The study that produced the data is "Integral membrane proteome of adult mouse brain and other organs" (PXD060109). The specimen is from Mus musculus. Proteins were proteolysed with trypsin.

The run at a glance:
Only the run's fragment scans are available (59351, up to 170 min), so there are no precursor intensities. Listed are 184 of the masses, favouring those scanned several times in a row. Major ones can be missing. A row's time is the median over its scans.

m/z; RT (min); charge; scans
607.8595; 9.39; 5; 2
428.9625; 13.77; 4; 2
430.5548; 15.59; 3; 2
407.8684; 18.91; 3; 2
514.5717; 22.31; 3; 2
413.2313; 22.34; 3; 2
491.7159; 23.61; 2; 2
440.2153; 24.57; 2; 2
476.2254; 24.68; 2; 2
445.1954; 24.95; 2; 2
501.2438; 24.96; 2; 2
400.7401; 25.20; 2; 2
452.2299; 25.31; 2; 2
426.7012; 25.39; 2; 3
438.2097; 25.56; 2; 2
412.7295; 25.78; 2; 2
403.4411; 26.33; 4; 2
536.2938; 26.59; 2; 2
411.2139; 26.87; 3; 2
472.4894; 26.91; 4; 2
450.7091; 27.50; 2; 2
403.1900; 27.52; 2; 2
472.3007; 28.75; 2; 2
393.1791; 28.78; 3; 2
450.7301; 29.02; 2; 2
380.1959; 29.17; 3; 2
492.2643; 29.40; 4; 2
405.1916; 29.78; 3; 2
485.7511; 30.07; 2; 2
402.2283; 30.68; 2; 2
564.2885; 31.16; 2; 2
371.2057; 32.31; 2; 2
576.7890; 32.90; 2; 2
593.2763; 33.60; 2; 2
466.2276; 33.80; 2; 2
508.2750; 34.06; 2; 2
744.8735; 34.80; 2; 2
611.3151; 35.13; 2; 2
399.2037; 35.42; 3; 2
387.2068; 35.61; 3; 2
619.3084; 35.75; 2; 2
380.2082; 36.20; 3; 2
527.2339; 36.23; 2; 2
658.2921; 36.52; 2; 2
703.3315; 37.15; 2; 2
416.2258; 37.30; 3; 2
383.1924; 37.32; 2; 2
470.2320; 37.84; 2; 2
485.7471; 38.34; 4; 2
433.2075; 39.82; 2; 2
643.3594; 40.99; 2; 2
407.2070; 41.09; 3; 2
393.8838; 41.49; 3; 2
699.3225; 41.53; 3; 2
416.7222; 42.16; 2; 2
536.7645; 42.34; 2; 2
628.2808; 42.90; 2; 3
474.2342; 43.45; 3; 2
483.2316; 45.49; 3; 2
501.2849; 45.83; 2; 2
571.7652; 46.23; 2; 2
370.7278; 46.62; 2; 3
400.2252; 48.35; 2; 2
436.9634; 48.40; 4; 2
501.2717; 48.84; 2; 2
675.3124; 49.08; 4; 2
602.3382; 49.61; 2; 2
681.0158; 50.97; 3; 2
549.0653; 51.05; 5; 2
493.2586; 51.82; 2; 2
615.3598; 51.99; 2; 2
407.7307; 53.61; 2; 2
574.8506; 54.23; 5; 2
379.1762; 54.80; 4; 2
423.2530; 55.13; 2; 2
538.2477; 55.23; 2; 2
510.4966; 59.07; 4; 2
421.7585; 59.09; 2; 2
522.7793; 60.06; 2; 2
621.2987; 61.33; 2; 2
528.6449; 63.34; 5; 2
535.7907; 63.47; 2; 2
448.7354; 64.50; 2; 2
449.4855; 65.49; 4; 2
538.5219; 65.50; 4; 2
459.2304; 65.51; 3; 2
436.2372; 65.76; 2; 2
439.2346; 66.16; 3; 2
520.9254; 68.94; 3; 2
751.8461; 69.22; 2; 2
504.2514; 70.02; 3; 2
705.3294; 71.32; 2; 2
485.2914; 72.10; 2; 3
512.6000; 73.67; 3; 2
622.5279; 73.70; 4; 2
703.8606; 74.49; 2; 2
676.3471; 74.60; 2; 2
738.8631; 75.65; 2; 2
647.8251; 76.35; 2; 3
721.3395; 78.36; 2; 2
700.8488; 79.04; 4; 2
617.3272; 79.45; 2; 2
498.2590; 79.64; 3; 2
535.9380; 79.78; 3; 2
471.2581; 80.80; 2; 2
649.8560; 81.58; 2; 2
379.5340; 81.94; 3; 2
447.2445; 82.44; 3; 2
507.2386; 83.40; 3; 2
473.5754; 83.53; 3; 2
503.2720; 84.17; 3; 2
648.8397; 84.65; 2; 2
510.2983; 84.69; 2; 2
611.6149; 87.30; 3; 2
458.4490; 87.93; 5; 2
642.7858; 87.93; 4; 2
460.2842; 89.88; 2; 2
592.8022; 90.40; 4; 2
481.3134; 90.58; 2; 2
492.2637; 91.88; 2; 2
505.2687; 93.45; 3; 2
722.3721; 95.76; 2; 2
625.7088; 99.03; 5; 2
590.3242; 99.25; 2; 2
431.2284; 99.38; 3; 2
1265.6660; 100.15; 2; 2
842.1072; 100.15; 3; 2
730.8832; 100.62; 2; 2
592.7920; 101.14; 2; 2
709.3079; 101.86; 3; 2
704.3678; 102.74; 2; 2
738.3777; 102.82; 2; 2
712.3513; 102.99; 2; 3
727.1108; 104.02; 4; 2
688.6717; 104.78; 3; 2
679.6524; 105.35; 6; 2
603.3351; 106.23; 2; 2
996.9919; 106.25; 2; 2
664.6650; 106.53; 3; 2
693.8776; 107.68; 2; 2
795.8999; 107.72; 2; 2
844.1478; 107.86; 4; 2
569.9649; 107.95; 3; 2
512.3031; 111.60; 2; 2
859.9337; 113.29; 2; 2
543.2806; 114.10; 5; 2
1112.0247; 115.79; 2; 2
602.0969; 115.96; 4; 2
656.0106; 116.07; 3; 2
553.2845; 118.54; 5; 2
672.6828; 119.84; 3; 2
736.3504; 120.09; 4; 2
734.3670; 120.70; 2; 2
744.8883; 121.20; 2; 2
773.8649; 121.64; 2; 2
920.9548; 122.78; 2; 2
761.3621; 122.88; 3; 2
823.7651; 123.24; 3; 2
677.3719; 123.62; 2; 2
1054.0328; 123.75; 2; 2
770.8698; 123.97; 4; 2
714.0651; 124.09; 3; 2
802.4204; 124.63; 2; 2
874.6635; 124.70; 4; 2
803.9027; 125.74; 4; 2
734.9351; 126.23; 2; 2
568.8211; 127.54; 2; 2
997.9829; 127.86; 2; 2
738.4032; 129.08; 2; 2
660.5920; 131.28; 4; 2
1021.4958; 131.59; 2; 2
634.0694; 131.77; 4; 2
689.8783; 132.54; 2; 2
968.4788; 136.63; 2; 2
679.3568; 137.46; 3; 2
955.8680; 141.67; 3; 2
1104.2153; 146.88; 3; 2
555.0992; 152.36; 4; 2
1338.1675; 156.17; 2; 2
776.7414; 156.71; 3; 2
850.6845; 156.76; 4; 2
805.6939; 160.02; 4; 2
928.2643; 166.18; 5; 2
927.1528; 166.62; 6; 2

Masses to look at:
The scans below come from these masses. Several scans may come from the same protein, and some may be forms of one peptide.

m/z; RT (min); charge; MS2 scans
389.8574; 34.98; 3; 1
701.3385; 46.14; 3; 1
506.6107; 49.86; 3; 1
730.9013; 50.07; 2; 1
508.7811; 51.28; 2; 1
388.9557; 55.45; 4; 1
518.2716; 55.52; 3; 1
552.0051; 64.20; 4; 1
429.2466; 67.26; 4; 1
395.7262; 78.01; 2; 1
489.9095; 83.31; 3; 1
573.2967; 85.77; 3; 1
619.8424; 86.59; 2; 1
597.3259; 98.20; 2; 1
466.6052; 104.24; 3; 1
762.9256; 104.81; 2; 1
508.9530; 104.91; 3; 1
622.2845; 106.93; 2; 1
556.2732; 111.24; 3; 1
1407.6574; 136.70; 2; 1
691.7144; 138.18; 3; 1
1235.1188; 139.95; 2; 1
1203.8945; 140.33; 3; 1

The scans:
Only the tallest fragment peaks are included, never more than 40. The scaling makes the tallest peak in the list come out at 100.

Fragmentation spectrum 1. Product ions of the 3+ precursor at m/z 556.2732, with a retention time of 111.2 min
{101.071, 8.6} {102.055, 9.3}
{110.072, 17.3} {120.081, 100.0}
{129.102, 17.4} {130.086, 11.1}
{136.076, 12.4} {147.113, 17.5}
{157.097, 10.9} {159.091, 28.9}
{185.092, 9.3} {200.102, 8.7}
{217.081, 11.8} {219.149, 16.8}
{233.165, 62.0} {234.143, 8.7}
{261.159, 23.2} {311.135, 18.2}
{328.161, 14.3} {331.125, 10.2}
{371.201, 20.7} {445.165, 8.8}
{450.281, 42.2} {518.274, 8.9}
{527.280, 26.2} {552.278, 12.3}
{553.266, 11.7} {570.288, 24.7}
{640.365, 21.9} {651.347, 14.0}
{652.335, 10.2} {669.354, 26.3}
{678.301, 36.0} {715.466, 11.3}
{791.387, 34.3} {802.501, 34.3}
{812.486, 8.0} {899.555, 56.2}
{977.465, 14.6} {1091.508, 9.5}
Interpreted peaks: y(1) +K 147.113, y(2) +S 234.143, y(3) +H 371.201, y(4) +F 518.274, y(5) +C(cam) 678.301, y(6) +I 791.387, y(7) +W 977.465, y(8) +N 1091.508, b(2) +LF 261.159, y(1)-H2O 129.102, y(1)-NH3 130.086, a(2) 233.165, int. SE 217.081, int. SEN 331.125, int. C(cam)FH 445.165, imm E 102.055, imm H 110.072, imm F 120.081, imm W 159.091
Matches: {"LFVSENWIC(cam)FHSK": "99%"}
Probable second peptide in the scan: QAQIEVVPSASALIIK [z=3] - b(2) 200.102, b(3) 328.161, b(5) 570.288, b(6) 669.354, y(7) 715.466, y(8) 802.501, y(9) 899.555

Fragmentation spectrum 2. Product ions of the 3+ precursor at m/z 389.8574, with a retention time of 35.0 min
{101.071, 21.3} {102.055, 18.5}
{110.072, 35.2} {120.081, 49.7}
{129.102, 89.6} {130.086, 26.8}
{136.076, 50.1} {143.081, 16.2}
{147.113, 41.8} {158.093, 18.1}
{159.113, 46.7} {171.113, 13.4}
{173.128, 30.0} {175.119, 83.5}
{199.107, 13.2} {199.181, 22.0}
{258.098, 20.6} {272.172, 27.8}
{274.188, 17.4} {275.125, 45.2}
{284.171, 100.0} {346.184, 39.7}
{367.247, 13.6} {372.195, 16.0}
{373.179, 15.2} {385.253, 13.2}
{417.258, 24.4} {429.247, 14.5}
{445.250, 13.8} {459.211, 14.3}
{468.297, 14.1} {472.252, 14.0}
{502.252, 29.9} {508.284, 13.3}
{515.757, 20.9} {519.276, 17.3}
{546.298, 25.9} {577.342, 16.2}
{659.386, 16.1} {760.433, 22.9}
Interpreted peaks: y(1) +R 175.119, y(2) +V 274.188, y(1)-NH3 158.093, y(8)-NH3 2+ 502.252, imm Q 101.071, imm Y 136.076
Matches: {"M(ox)QRPDSYVR": "40%"}

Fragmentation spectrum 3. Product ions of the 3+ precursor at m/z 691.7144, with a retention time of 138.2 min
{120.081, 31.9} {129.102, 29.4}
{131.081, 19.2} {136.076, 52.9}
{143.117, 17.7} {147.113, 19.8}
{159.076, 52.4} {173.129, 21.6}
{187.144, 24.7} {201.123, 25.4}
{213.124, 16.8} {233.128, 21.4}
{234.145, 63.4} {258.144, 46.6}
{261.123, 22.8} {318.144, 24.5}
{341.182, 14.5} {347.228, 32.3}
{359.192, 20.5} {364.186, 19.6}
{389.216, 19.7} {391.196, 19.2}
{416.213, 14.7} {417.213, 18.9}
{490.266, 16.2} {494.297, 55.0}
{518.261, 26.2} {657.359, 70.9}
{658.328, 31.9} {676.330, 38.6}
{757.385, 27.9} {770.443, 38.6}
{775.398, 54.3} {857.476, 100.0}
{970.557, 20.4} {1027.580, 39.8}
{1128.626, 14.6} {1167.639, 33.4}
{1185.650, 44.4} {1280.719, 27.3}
Interpreted peaks: y(1) +K 147.113, y(2) +S 234.145, y(3) +L 347.228, y(4) +F 494.297, y(5) +Y 657.359, y(6) +L 770.443, y(7) +S 857.476, y(8) +L 970.557, y(9) +G 1027.580, y(10) +T 1128.626, y(11) +G 1185.650, b(2) +TG 159.076, b(3) +V 258.144, b(4) +T 359.192, b(5) +G 416.213, b(7) +PY 676.330, b(8) +V 775.398, y(1)-H2O 129.102, y(11)-H2O 1167.639, y(12)-H2O 1280.719, b(4)-H2O 341.182, b(8)-H2O 757.385, a(2) 131.081, int. VT-CO 173.129, int. VT 201.123, int. PY-CO 233.128, int. PY 261.123, int. GPY 318.144, int. SLY 364.186, int. GPYV 417.213, imm F 120.081, imm Y 136.076
Matches: {"TGVTGPYVLGTGLSLYFLSK": "99%"}

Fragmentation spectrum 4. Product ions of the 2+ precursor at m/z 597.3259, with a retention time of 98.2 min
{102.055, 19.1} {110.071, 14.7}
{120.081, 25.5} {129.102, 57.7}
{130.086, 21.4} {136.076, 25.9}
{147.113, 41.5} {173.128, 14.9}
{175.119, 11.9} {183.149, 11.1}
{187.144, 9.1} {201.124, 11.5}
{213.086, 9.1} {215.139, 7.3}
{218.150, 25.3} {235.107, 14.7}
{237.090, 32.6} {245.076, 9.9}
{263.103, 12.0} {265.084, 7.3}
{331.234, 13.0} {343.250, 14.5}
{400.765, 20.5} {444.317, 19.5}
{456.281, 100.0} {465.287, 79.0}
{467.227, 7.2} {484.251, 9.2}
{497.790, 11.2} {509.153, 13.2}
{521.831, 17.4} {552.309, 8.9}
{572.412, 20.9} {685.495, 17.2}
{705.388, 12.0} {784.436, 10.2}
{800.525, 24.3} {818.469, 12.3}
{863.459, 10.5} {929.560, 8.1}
Interpreted peaks: y(1) +K 147.113, y(2) +A 218.150, y(3) +L 331.234, y(4) +L 444.317, y(5) +K 572.412, y(6) +L 685.495, y(6) 2+ 343.250, y(7) +D 800.525, y(7) 2+ 400.765, y(8) +E 929.560, y(8) 2+ 465.287, y(9) 2+ +I 521.831, b(2) +C(triox)I 265.084, b(4) +ED 509.153, y(1)-H2O 129.102, y(1)-NH3 130.086, y(2)-NH3 201.124, y(8)-H2O 2+ 456.281, a(2) 237.090, int. ED 245.076, imm E 102.055
Matches: {"C(triox)IEDLKLLAK": "90%"}

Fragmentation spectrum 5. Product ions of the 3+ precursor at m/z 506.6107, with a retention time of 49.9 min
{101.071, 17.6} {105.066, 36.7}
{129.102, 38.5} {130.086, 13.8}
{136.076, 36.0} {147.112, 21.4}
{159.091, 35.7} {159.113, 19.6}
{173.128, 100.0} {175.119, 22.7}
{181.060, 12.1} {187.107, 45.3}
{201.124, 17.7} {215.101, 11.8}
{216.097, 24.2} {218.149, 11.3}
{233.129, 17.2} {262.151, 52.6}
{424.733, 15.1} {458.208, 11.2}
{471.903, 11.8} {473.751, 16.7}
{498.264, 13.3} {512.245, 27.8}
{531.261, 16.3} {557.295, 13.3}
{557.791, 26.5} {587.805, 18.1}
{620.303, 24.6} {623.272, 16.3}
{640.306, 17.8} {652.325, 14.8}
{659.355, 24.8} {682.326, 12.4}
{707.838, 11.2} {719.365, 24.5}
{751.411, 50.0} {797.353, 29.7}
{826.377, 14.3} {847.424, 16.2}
Interpreted peaks: y(1) +K 147.112, y(2) +A 218.149, y(11) 2+ 659.355, b(2) +SI 201.124, y(1)-H2O 129.102, y(1)-NH3 130.086, y(9)-H2O 2+ 557.295, y(9)-NH3 2+ 557.791, b(5)-NH3 498.264, a(2) 173.128, imm Q 101.071
Matches: {"SISVQQEK(cam)ETIAK": "35%"}

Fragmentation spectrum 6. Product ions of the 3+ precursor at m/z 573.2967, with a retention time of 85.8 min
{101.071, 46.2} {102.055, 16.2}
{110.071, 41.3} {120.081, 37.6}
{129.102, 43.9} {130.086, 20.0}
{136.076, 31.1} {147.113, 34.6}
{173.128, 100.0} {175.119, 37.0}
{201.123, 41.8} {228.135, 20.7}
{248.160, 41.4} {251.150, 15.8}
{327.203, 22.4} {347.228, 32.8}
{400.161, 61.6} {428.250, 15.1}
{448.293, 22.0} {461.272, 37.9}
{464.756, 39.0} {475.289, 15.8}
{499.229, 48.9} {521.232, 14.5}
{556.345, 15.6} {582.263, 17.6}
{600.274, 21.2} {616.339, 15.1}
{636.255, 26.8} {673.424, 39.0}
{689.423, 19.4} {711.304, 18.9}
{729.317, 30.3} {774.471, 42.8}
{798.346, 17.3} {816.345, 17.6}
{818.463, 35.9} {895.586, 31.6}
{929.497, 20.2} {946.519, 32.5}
Interpreted peaks: y(1) +K 147.113, y(2) +T 248.160, y(3) +V 347.228, y(4) +N 461.272, y(6) +VL 673.424, y(7) +T 774.471, b(3) +DFH 400.161, b(4) +V 499.229, b(5) +T 600.274, b(6) +E 729.317, b(7) +S 816.345, y(1)-H2O 129.102, y(1)-NH3 130.086, y(5)-H2O 556.345, b(5)-H2O 582.263, b(6)-H2O 711.304, b(7)-H2O 798.346, int. VT-CO 173.128, int. VT 201.123, int. LN 228.135, int. VLN 327.203, int. TVLN 428.250, imm Q 101.071, imm E 102.055, imm H 110.071, imm F 120.081
Matches: {"DFHVTESQTVLNVTK": "99%"}

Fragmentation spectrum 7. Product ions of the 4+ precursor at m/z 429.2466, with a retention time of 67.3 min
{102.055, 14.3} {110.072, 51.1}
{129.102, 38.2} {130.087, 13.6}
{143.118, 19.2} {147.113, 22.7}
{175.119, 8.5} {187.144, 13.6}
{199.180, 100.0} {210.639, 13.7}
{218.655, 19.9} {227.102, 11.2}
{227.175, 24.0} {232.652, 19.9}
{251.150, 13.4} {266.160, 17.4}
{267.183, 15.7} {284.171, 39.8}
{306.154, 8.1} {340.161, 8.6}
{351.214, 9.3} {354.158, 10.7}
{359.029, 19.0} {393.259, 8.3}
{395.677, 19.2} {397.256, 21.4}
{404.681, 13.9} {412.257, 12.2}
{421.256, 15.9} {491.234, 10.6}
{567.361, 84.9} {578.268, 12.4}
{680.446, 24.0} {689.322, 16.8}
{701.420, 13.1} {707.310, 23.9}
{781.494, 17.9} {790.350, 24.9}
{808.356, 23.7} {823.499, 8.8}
Interpreted peaks: y(1) +K 147.113, y(2) +H 284.171, y(3) +L 397.256, y(5) +GI 567.361, y(6) +I 680.446, y(7) +T 781.494, b(2) +IL 227.175, y(1)-H2O 129.102, y(1)-NH3 130.087, y(2)-H2O 266.160, a(2) 199.180, int. LH 251.150, int. PAH 306.154, int. GILH 421.256, int. PAHGQ 491.234, int. PAHGQS 578.268, imm E 102.055, imm H 110.072
Matches: {"ILPAHGQSETIGILHK": "90%"}

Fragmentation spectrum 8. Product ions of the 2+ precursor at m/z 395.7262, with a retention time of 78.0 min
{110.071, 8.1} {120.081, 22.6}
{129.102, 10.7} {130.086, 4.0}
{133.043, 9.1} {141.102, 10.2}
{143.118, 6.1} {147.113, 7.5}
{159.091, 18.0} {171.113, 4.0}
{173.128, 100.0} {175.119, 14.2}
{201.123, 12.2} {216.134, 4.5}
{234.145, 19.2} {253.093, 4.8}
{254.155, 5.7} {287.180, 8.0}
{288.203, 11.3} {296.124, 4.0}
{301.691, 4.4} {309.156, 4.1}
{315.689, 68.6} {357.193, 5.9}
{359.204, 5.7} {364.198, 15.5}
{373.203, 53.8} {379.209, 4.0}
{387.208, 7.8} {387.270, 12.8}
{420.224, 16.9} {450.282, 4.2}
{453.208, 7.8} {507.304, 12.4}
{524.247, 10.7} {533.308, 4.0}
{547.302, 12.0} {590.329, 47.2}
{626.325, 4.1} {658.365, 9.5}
Interpreted peaks: y(1) +K 147.113, y(2) +S 234.145, y(3) +W 420.224, y(4) +L 533.308, y(5) +G 590.329, b(2) +SL 201.123, y(1)-H2O 129.102, y(1)-NH3 130.086, y(2)-H2O 216.134, b(6)-H2O 626.325, a(2) 173.128, int. LG-CO 143.118, int. LG 171.113, int. GLW 357.193, imm W 159.091
Matches: {"SLGLWSK": "99%"}

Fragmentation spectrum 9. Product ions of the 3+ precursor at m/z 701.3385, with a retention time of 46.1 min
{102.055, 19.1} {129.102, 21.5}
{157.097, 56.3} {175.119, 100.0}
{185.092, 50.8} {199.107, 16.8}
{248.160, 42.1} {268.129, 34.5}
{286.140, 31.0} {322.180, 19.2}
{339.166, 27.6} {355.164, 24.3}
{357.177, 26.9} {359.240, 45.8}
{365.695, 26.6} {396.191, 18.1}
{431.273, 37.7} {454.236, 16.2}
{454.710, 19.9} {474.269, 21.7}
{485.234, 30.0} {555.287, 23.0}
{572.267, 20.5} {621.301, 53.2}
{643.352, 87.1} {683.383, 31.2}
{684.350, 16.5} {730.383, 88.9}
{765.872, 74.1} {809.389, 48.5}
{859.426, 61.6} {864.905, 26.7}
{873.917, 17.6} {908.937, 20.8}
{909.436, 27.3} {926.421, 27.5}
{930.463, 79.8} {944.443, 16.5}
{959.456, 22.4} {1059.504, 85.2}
Interpreted peaks: y(1) +R 175.119, y(3) +QK 431.273, y(5) +PD 643.352, y(5) 2+ 322.180, y(6) +S 730.383, y(6) 2+ 365.695, y(7) +E 859.426, y(8) +A 930.463, y(9) +E 1059.504, y(14) 2+ 765.872, y(15) 2+ +S 809.389, y(17) 2+ +AQ 908.937, y(18) 2+ +T 959.456, b(2) +SP 185.092, b(3) +T 286.140, b(4) +A 357.177, b(5) +Q 485.234, b(6) +S 572.267, y(16)-NH3 2+ 864.905, b(3)-H2O 268.129, b(4)-H2O 339.166, b(10)-H2O 926.421, a(2) 157.097, int. PT 199.107, imm E 102.055, y(17) 2+ iso1 909.436
Matches: {"SPTAQSPTSSVEAESPDQKR": "99%"}

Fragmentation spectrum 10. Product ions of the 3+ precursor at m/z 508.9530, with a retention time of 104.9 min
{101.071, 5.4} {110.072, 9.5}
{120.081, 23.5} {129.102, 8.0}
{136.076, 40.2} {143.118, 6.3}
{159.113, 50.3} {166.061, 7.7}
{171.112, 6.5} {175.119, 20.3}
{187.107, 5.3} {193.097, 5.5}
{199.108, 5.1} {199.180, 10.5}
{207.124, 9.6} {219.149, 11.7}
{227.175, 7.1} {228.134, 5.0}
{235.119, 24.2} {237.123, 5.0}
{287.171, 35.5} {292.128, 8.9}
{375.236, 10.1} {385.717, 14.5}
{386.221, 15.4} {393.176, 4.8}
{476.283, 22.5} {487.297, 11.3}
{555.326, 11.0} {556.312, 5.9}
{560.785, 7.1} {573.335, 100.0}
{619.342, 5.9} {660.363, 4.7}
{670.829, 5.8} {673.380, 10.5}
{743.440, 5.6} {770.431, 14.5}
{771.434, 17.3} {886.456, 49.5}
Interpreted peaks: y(1) +R 175.119, y(3) +SL 375.236, y(4) +T 476.283, y(5) +P 573.335, y(5) 2+ 287.171, y(7) +GI 743.440, b(2) +IL 227.175, b(5) +TYQ 619.342, y(5)-H2O 555.326, y(5)-NH3 556.312, a(2) 199.180, int. GI-CO 143.118, int. GI 171.112, int. PT 199.108, int. YQ 292.128, int. TYQ 393.176, imm Q 101.071, imm Y 136.076
Matches: {"ILTYQYGIPTSLR": "99%"}

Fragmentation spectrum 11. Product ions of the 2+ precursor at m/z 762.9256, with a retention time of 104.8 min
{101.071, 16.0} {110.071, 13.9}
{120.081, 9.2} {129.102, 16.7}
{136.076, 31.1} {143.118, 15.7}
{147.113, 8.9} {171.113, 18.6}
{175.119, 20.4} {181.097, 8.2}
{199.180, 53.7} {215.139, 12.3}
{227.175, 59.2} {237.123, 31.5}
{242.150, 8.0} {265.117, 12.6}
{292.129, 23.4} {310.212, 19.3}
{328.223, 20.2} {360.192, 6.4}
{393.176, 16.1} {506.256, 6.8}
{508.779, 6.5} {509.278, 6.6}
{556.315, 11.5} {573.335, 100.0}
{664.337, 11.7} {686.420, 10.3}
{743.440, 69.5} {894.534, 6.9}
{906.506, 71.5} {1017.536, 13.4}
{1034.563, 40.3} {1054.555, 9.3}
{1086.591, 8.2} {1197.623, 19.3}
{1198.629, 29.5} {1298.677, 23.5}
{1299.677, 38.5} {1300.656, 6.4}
The same neutral mass as scan 10, in a different charge state and at about the same time. Shared peaks include scan 10's b(2), y(1), y(5) and y(7).
Interpreted peaks: y(1) +R 175.119, y(5) 573.335, y(6) +I 686.420, y(7) +G 743.440, y(8) +Y 906.506, y(9) +Q 1034.563, y(10) +Y 1197.623, y(11) +T 1298.677, b(2) +IL 227.175, b(3) +T 328.223, y(9)-NH3 1017.536, y(9)-H2O 2+ 508.779, b(3)-H2O 310.212, a(2) 199.180, int. GI-CO 143.118, int. GI 171.113, int. LT 215.139, int. TY-CO 237.123, int. TY 265.117, int. YQ 292.129, int. TYQ 393.176, imm Q 101.071, imm Y 136.076, y(9)-H2O 2+ iso1 509.278
Matches: {"ILTYQYGIPTSLR": "99%"}

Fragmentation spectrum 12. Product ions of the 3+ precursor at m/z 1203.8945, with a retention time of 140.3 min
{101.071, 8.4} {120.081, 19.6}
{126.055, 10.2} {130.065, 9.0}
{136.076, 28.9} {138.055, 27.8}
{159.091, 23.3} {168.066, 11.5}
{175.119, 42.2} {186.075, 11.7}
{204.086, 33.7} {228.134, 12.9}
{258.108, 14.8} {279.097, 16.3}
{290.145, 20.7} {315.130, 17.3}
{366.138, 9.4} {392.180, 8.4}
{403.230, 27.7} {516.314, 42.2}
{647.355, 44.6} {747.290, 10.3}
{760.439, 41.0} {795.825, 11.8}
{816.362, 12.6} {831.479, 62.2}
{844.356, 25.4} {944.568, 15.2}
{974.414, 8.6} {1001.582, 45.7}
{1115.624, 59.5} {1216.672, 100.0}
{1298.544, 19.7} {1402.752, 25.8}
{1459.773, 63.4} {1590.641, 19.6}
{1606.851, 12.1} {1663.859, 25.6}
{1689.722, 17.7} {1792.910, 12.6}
Interpreted peaks: y(1) +R 175.119, y(2) +D 290.145, y(3) +L 403.230, y(4) +L 516.314, y(5) +M 647.355, y(6) +L 760.439, y(7) +A 831.479, y(8) +L 944.568, y(9) +G 1001.582, y(10) +N 1115.624, y(11) +T 1216.672, y(12) +W 1402.752, y(13) +G 1459.773, y(14) +F 1606.851, y(15) +G 1663.859, y(16) +E 1792.910, b(2) +YD 279.097, b(3) +I 392.180, b(8) 844.356, b(14) 1298.544, b(16) +YE 1590.641, b(16) 2+ 795.825, b(17) +V 1689.722, a(8) 816.362, int. VQ 228.134, int. QE 258.108, int. QEG 315.130, imm Q 101.071, imm F 120.081, imm Y 136.076, imm W 159.091
Matches: {"YDISNGGHPGGGGEYEVQEGFGWTNGLALMLLDR": "99%"}

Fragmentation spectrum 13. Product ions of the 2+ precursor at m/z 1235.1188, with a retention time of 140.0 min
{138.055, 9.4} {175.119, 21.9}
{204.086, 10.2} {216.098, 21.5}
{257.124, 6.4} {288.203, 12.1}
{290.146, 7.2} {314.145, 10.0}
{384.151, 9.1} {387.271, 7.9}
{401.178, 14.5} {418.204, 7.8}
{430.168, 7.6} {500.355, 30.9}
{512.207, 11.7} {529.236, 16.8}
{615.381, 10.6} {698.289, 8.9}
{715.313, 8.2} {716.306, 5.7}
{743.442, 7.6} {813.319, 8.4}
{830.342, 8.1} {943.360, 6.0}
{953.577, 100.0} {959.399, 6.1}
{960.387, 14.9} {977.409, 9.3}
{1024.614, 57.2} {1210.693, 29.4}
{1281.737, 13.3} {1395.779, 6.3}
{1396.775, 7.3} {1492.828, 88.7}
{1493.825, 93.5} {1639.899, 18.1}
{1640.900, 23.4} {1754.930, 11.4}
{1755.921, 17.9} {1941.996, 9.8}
Interpreted peaks: y(1) +R 175.119, y(2) +I 288.203, y(3) +V 387.271, y(4) +L 500.355, y(5) +D 615.381, y(6) +Q 743.442, y(8) +PL 953.577, y(9) +A 1024.614, y(10) +W 1210.693, y(11) +A 1281.737, y(12) +N 1395.779, y(13) +P 1492.828, y(14) +F 1639.899, y(15) +D 1754.930, b(2) +NT 216.098, b(4) +GQ 401.178, b(5) +Q 529.236, b(6) +W 715.313, b(7) +D 830.342, b(8) +F 977.409, b(4)-NH3 384.151, b(5)-NH3 512.207, b(6)-NH3 698.289, b(7)-NH3 813.319, b(8)-H2O 959.399, b(8)-NH3 960.387, int. QQ 257.124, int. GQQ 314.145, y(12) iso1 1396.775, y(13) iso1 1493.825, y(14) iso1 1640.900, y(15) iso1 1755.921
Matches: {"NTGQQWDFPNAWAPLQDLVIR": "99%"}

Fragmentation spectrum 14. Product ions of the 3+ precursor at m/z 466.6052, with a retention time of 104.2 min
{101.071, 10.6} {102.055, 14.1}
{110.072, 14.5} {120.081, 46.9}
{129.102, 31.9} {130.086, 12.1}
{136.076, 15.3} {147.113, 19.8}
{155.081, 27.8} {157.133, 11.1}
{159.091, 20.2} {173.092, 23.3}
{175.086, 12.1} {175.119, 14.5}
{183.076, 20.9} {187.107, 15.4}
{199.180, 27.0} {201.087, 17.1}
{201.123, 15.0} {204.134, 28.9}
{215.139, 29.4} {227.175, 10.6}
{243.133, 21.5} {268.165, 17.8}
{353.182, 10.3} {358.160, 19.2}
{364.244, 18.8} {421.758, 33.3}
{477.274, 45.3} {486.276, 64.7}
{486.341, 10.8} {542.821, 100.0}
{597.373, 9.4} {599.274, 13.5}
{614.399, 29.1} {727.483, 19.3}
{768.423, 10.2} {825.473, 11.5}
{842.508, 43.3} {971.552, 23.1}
Interpreted peaks: y(1) +K 147.113, y(8) 842.508, y(8) 2+ 421.758, y(9) +E 971.552, y(9) 2+ 486.276, y(10) 2+ +I 542.821, b(2) +EL 243.133, b(8) 825.473, y(1)-H2O 129.102, y(1)-NH3 130.086, y(2)-NH3 201.123, y(9)-H2O 2+ 477.274, a(1) 102.055, a(2) 215.139, imm Q 101.071
Matches: {"ELAIEVGLQNIAK": "95%"}

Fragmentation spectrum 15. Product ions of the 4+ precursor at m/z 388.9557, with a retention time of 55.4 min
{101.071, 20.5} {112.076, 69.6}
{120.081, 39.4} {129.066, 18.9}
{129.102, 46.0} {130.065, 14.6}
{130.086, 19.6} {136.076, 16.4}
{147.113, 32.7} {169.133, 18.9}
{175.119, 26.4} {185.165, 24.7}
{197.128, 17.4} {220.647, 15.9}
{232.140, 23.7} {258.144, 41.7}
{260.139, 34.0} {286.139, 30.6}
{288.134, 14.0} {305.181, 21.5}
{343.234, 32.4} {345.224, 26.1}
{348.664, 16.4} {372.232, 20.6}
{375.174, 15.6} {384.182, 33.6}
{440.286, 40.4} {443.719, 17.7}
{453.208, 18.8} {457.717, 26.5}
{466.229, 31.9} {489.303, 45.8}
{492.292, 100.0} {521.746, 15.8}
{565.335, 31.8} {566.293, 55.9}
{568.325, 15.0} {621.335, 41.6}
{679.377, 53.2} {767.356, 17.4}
Interpreted peaks: y(1) +K 147.113, y(3) +PV 343.234, y(4) +P 440.286, y(4) 2+ 220.647, b(5) 2+ 348.664, b(6) +A 767.356, b(6) 2+ 384.182, b(7) 2+ +F 457.717, b(8) 2+ +Q 521.746, y(1)-H2O 129.102, y(1)-NH3 130.086, b(6)-H2O 2+ 375.174, imm Q 101.071, imm F 120.081
Matches: {"WREHSAFQAPPVK": "99%"}

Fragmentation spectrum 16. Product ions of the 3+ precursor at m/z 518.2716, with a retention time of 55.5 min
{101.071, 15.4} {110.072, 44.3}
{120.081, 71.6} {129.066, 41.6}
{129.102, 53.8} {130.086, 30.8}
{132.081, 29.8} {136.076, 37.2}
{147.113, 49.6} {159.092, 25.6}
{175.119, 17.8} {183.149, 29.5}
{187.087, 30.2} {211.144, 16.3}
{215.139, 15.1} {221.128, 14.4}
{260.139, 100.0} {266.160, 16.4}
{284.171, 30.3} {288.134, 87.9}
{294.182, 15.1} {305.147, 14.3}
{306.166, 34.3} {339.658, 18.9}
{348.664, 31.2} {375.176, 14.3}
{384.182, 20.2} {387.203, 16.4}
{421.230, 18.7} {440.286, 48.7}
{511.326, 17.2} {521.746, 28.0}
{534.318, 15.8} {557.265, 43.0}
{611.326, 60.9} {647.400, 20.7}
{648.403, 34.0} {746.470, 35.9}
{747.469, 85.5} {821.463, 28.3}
The same neutral mass as scan 15, in a different charge state and at about the same time. The peaks in common include that scan's b(5) 2+, b(6) 2+, b(8) 2+, y(1) and y(4).
Interpreted peaks: y(1) +K 147.113, y(4) +PPV 440.286, y(5) +A 511.326, b(4) 2+ 305.147, b(5) 2+ +S 348.664, b(6) 2+ +A 384.182, b(8) 2+ +FQ 521.746, b(9) 2+ +A 557.265, y(1)-H2O 129.102, y(1)-NH3 130.086, b(5)-H2O 2+ 339.658, b(6)-H2O 2+ 375.176, int. PPV 294.182, imm Q 101.071, imm H 110.072, imm F 120.081, imm W 159.092
Matches: {"WREHSAFQAPPVK": "99%"}

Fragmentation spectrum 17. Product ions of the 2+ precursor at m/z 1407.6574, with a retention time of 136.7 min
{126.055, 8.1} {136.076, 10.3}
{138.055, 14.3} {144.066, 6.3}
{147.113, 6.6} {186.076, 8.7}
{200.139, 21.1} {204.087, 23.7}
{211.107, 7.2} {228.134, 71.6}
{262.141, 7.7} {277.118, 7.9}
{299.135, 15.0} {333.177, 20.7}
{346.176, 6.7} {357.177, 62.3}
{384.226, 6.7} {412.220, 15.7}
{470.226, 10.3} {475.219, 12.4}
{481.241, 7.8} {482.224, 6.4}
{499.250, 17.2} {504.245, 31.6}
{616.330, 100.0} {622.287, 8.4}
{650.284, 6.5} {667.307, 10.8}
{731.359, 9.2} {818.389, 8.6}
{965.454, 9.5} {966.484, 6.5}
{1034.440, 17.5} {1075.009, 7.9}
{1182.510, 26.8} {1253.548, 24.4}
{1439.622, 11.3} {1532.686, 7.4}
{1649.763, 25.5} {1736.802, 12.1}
Interpreted peaks: y(1) +K 147.113, y(2) +D 262.141, y(3) +A 333.177, y(6) +PSV 616.330, y(7) +D 731.359, y(8) +S 818.389, y(11) +GC(cam)F 1182.510, y(12) +A 1253.548, y(13) +W 1439.622, y(15) +PL 1649.763, y(16) +S 1736.802, b(2) +NL 228.134, b(3) +E 357.177, b(4) +F 504.245, b(5) +Y 667.307, b(2)-NH3 211.107, b(5)-NH3 650.284, a(2) 200.139, int. EF 277.118, int. PSN 299.135, int. PSNL 412.220, int. PSVAD 470.226, int. PSNLS 499.250, imm Y 136.076
Matches: {"NLEFYPSNLSPLWAGC(cam)FSDPSVADK": "99%"}

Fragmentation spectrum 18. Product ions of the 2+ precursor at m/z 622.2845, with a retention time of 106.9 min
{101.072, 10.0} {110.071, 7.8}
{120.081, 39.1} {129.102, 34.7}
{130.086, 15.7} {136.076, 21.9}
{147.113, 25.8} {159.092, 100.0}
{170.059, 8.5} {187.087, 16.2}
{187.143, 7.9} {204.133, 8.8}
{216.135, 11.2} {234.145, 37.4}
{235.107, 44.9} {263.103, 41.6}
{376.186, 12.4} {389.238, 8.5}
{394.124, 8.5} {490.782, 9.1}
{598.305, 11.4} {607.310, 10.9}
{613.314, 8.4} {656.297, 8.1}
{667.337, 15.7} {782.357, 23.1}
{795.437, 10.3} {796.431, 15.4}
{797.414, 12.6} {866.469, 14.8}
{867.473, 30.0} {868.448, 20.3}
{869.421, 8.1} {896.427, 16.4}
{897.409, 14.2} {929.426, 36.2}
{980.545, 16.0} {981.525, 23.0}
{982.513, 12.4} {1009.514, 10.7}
Interpreted peaks: y(1) +K 147.113, y(3) +LE 389.238, y(6) +DYD 782.357, y(7) +F 929.426, y(1)-H2O 129.102, y(1)-NH3 130.086, a(2) 101.072, int. DYD 394.124, imm F 120.081, imm Y 136.076, imm W 159.092
Matches: {"GAWFDYDLEK": "99%"}

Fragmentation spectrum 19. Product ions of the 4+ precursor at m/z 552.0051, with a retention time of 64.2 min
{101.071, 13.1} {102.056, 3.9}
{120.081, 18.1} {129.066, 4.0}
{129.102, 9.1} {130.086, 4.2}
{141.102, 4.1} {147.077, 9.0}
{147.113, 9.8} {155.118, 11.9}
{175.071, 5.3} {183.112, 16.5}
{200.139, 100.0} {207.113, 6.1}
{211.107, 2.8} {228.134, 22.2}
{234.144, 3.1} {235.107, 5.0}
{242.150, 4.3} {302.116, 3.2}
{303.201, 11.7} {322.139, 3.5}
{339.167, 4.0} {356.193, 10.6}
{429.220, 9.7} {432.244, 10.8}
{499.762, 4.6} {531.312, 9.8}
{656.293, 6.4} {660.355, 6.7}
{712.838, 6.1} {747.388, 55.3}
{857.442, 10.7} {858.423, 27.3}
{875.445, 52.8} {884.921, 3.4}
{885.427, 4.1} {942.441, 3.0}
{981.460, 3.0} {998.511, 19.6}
Interpreted peaks: y(1) +K 147.113, y(2) +S 234.144, y(11) 2+ 656.293, y(12) 2+ +L 712.838, y(16) 2+ 884.921, y(17) 2+ +D 942.441, b(2) +SS 175.071, b(3) +F 322.139, b(10) 981.460, y(1)-H2O 129.102, y(1)-NH3 130.086, a(2) 147.077, imm E 102.056, imm F 120.081, y(16) 2+ iso1 885.427
Matches: {"SSFDGSSLLSDKNDC(cam)KTESK": "90%"}
Probable second peptide in the scan: NLQSEVEGVK [z=2] - b(2) 228.134, y(3) 303.201, b(3) 356.193, y(4) 432.244, y(5) 531.312, y(6) 660.355, y(7) 747.388, y(8) 875.445

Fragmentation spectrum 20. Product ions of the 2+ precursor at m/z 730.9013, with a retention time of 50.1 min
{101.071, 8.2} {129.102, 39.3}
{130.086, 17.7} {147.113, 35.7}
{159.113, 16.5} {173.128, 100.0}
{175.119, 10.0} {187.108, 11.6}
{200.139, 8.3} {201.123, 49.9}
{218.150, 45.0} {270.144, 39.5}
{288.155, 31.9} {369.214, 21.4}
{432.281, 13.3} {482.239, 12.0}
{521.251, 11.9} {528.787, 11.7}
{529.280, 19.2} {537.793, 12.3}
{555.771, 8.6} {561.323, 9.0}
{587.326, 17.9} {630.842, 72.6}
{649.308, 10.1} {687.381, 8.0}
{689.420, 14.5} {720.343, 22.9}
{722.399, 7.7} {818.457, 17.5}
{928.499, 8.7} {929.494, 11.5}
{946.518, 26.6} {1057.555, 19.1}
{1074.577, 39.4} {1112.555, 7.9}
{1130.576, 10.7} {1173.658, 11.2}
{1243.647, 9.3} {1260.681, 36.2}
Interpreted peaks: y(1) +K 147.113, y(2) +A 218.150, y(4) +TI 432.281, y(5) +E 561.323, y(6) +K 689.420, y(7) +E 818.457, y(8) +Q 946.518, y(9) +Q 1074.577, y(9) 2+ 537.793, y(10) 2+ +V 587.326, y(11) +S 1260.681, y(11) 2+ 630.842, y(12) 2+ +I 687.381, b(2) +SI 201.123, b(3) +S 288.155, b(10) 1130.576, b(11) +I 1243.647, y(1)-H2O 129.102, y(1)-NH3 130.086, y(2)-H2O 200.139, y(8)-NH3 929.494, y(9)-NH3 1057.555, y(9)-H2O 2+ 528.787, y(9)-NH3 2+ 529.280, b(3)-H2O 270.144, b(4)-H2O 369.214, b(10)-H2O 1112.555, a(2) 173.128, int. SV-CO 159.113, int. SV 187.108, imm Q 101.071
Matches: {"SISVQQEKETIAK": "99%"}

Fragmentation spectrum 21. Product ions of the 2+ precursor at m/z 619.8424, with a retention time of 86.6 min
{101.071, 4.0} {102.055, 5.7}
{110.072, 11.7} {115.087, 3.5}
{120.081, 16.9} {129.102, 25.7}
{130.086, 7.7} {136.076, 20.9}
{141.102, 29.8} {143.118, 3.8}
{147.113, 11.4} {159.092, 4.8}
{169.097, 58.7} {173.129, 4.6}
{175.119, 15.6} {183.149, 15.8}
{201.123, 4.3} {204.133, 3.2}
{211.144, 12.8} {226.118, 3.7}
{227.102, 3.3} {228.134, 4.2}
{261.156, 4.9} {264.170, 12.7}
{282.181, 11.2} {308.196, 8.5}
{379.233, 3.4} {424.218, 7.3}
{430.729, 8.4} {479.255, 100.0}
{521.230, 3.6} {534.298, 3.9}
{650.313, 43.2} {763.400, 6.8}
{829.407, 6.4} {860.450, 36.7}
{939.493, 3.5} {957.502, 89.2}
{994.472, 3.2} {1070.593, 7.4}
Interpreted peaks: y(1) +K 147.113, y(2) +G 204.133, y(3) +G 261.156, y(4) +Y 424.218, y(6) +PE 650.313, y(7) +L 763.400, y(8) +P 860.450, y(8) 2+ 430.729, y(9) +P 957.502, y(9) 2+ 479.255, y(10) +L 1070.593, b(2) +AP 169.097, b(3) +L 282.181, b(4) +P 379.233, y(1)-H2O 129.102, y(1)-NH3 130.086, y(9)-H2O 939.493, b(3)-H2O 264.170, a(2) 141.102, int. PL-CO 183.149, int. PL 211.144, int. PE 227.102, int. PLP 308.196, imm E 102.055, imm Y 136.076
Matches: {"APLPPLPEYGGK": "99%"}

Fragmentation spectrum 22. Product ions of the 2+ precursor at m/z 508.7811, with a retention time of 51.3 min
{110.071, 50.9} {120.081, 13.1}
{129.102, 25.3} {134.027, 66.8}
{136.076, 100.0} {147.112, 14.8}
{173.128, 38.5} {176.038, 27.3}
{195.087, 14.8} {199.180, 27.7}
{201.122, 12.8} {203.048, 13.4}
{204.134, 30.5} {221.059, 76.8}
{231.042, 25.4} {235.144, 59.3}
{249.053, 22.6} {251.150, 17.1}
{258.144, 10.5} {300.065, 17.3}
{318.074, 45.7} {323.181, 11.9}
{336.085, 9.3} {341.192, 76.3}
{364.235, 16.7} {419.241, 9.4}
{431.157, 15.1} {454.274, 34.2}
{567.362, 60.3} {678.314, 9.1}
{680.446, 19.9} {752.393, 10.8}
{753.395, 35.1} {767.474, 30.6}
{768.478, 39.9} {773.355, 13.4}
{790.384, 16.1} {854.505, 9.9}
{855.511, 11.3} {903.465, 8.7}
Interpreted peaks: y(1) +K 147.112, y(6) 790.384, y(7) +L 903.465, y(1)-H2O 129.102, y(6)-NH3 773.355, a(2) 199.180
Matches: {"ILQC(cam)LQNK": "90%"}

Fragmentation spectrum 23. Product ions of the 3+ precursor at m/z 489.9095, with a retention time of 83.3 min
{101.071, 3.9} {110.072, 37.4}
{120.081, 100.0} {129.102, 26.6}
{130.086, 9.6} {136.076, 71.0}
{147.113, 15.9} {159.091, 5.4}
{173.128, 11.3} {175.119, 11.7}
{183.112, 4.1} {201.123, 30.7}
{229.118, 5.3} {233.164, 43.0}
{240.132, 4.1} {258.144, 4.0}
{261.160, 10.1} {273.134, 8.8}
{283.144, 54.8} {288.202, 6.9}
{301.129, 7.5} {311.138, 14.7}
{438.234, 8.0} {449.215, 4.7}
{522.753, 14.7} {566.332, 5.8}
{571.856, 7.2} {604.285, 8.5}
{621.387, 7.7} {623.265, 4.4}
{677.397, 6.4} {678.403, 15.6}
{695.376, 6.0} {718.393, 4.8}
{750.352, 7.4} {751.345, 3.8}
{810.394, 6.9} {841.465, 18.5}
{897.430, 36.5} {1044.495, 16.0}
Interpreted peaks: y(1) +K 147.113, y(3) +YQ 438.234, y(4) +K 566.332, y(5) +E 695.376, y(6) +D 810.394, y(7) +S 897.430, y(7) 2+ 449.215, y(8) +F 1044.495, y(8) 2+ 522.753, y(9) 2+ +Y 604.285, b(2) +LF 261.160, y(1)-H2O 129.102, y(1)-NH3 130.086, y(2)-NH3 258.144, a(2) 233.164, int. FY-CO 283.144, int. FY 311.138, imm Q 101.071, imm F 120.081, imm Y 136.076
Matches: {"LFYFSDEKYQK": "99%"}

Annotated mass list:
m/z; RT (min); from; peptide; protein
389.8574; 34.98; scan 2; M(ox)QRPDSYVR (only a guess); Abhd4, if the peptide is right
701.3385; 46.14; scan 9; SPTAQSPTSSVEAESPDQKR; Gramd2b
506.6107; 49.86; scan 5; SISVQQEK(cam)ETIAK (only a guess); Atp5pb, if the peptide is right
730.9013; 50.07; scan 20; SISVQQEKETIAK; Atp5pb
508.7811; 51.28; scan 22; ILQC(cam)LQNK; Abhd4
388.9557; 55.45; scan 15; WREHSAFQAPPVK; Tram1
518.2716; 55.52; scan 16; WREHSAFQAPPVK; Tram1
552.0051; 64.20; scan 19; SSFDGSSLLSDKNDC(cam)KTESK; Gramd2b
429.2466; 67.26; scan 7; ILPAHGQSETIGILHK; Gramd2b
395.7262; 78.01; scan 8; SLGLWSK; Gramd2b
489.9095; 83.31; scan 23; LFYFSDEKYQK; Tram1
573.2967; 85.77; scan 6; DFHVTESQTVLNVTK; Gramd2b
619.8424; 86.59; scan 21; APLPPLPEYGGK; Atp5pb
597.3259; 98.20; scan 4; C(triox)IEDLKLLAK; Atp5pb
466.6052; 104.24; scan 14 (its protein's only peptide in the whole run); ELAIEVGLQNIAK; Dnah2 (rests on one peptide)
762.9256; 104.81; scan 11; ILTYQYGIPTSLR; Treh
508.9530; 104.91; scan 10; ILTYQYGIPTSLR; Treh
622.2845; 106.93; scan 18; GAWFDYDLEK; Treh
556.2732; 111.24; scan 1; LFVSENWIC(cam)FHSK; Gramd2b
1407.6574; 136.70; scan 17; NLEFYPSNLSPLWAGC(cam)FSDPSVADK; Treh
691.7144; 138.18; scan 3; TGVTGPYVLGTGLSLYFLSK; Atp5pb
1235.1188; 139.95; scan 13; NTGQQWDFPNAWAPLQDLVIR; Treh
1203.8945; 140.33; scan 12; YDISNGGHPGGGGEYEVQEGFGWTNGLALMLLDR; Treh

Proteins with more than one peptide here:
- Scans 1, 6, 7, 8, 9 and 19: 6 peptides of GRAM domain-containing protein 2B (Gramd2b, Q6PEM6). These scans cover residues 57-103, 156-168, 296-310 and 332-347 of its 445 residues.
- Scans 3, 4, 20 and 21: 4 peptides of ATP synthase peripheral stalk subunit b, mitochondrial (Atp5pb, Q9CQQ7). These scans cover residues 42-53, 71-90 and 226-248 of its 256 residues. Scan 5 may belong here too.
- Scans 10, 11, 12, 13, 17 and 18: 5 peptides of Trehalase (Treh, Q9JLT2). These scans cover residues 394-403, 407-431, 441-474 and 513-546 of its 576 residues.
- Scans 15, 16 and 23: 2 peptides of Translocating chain-associated membrane protein 1 (Tram1, Q91V04). These scans cover residues 238-248 and 323-335 of its 374 residues.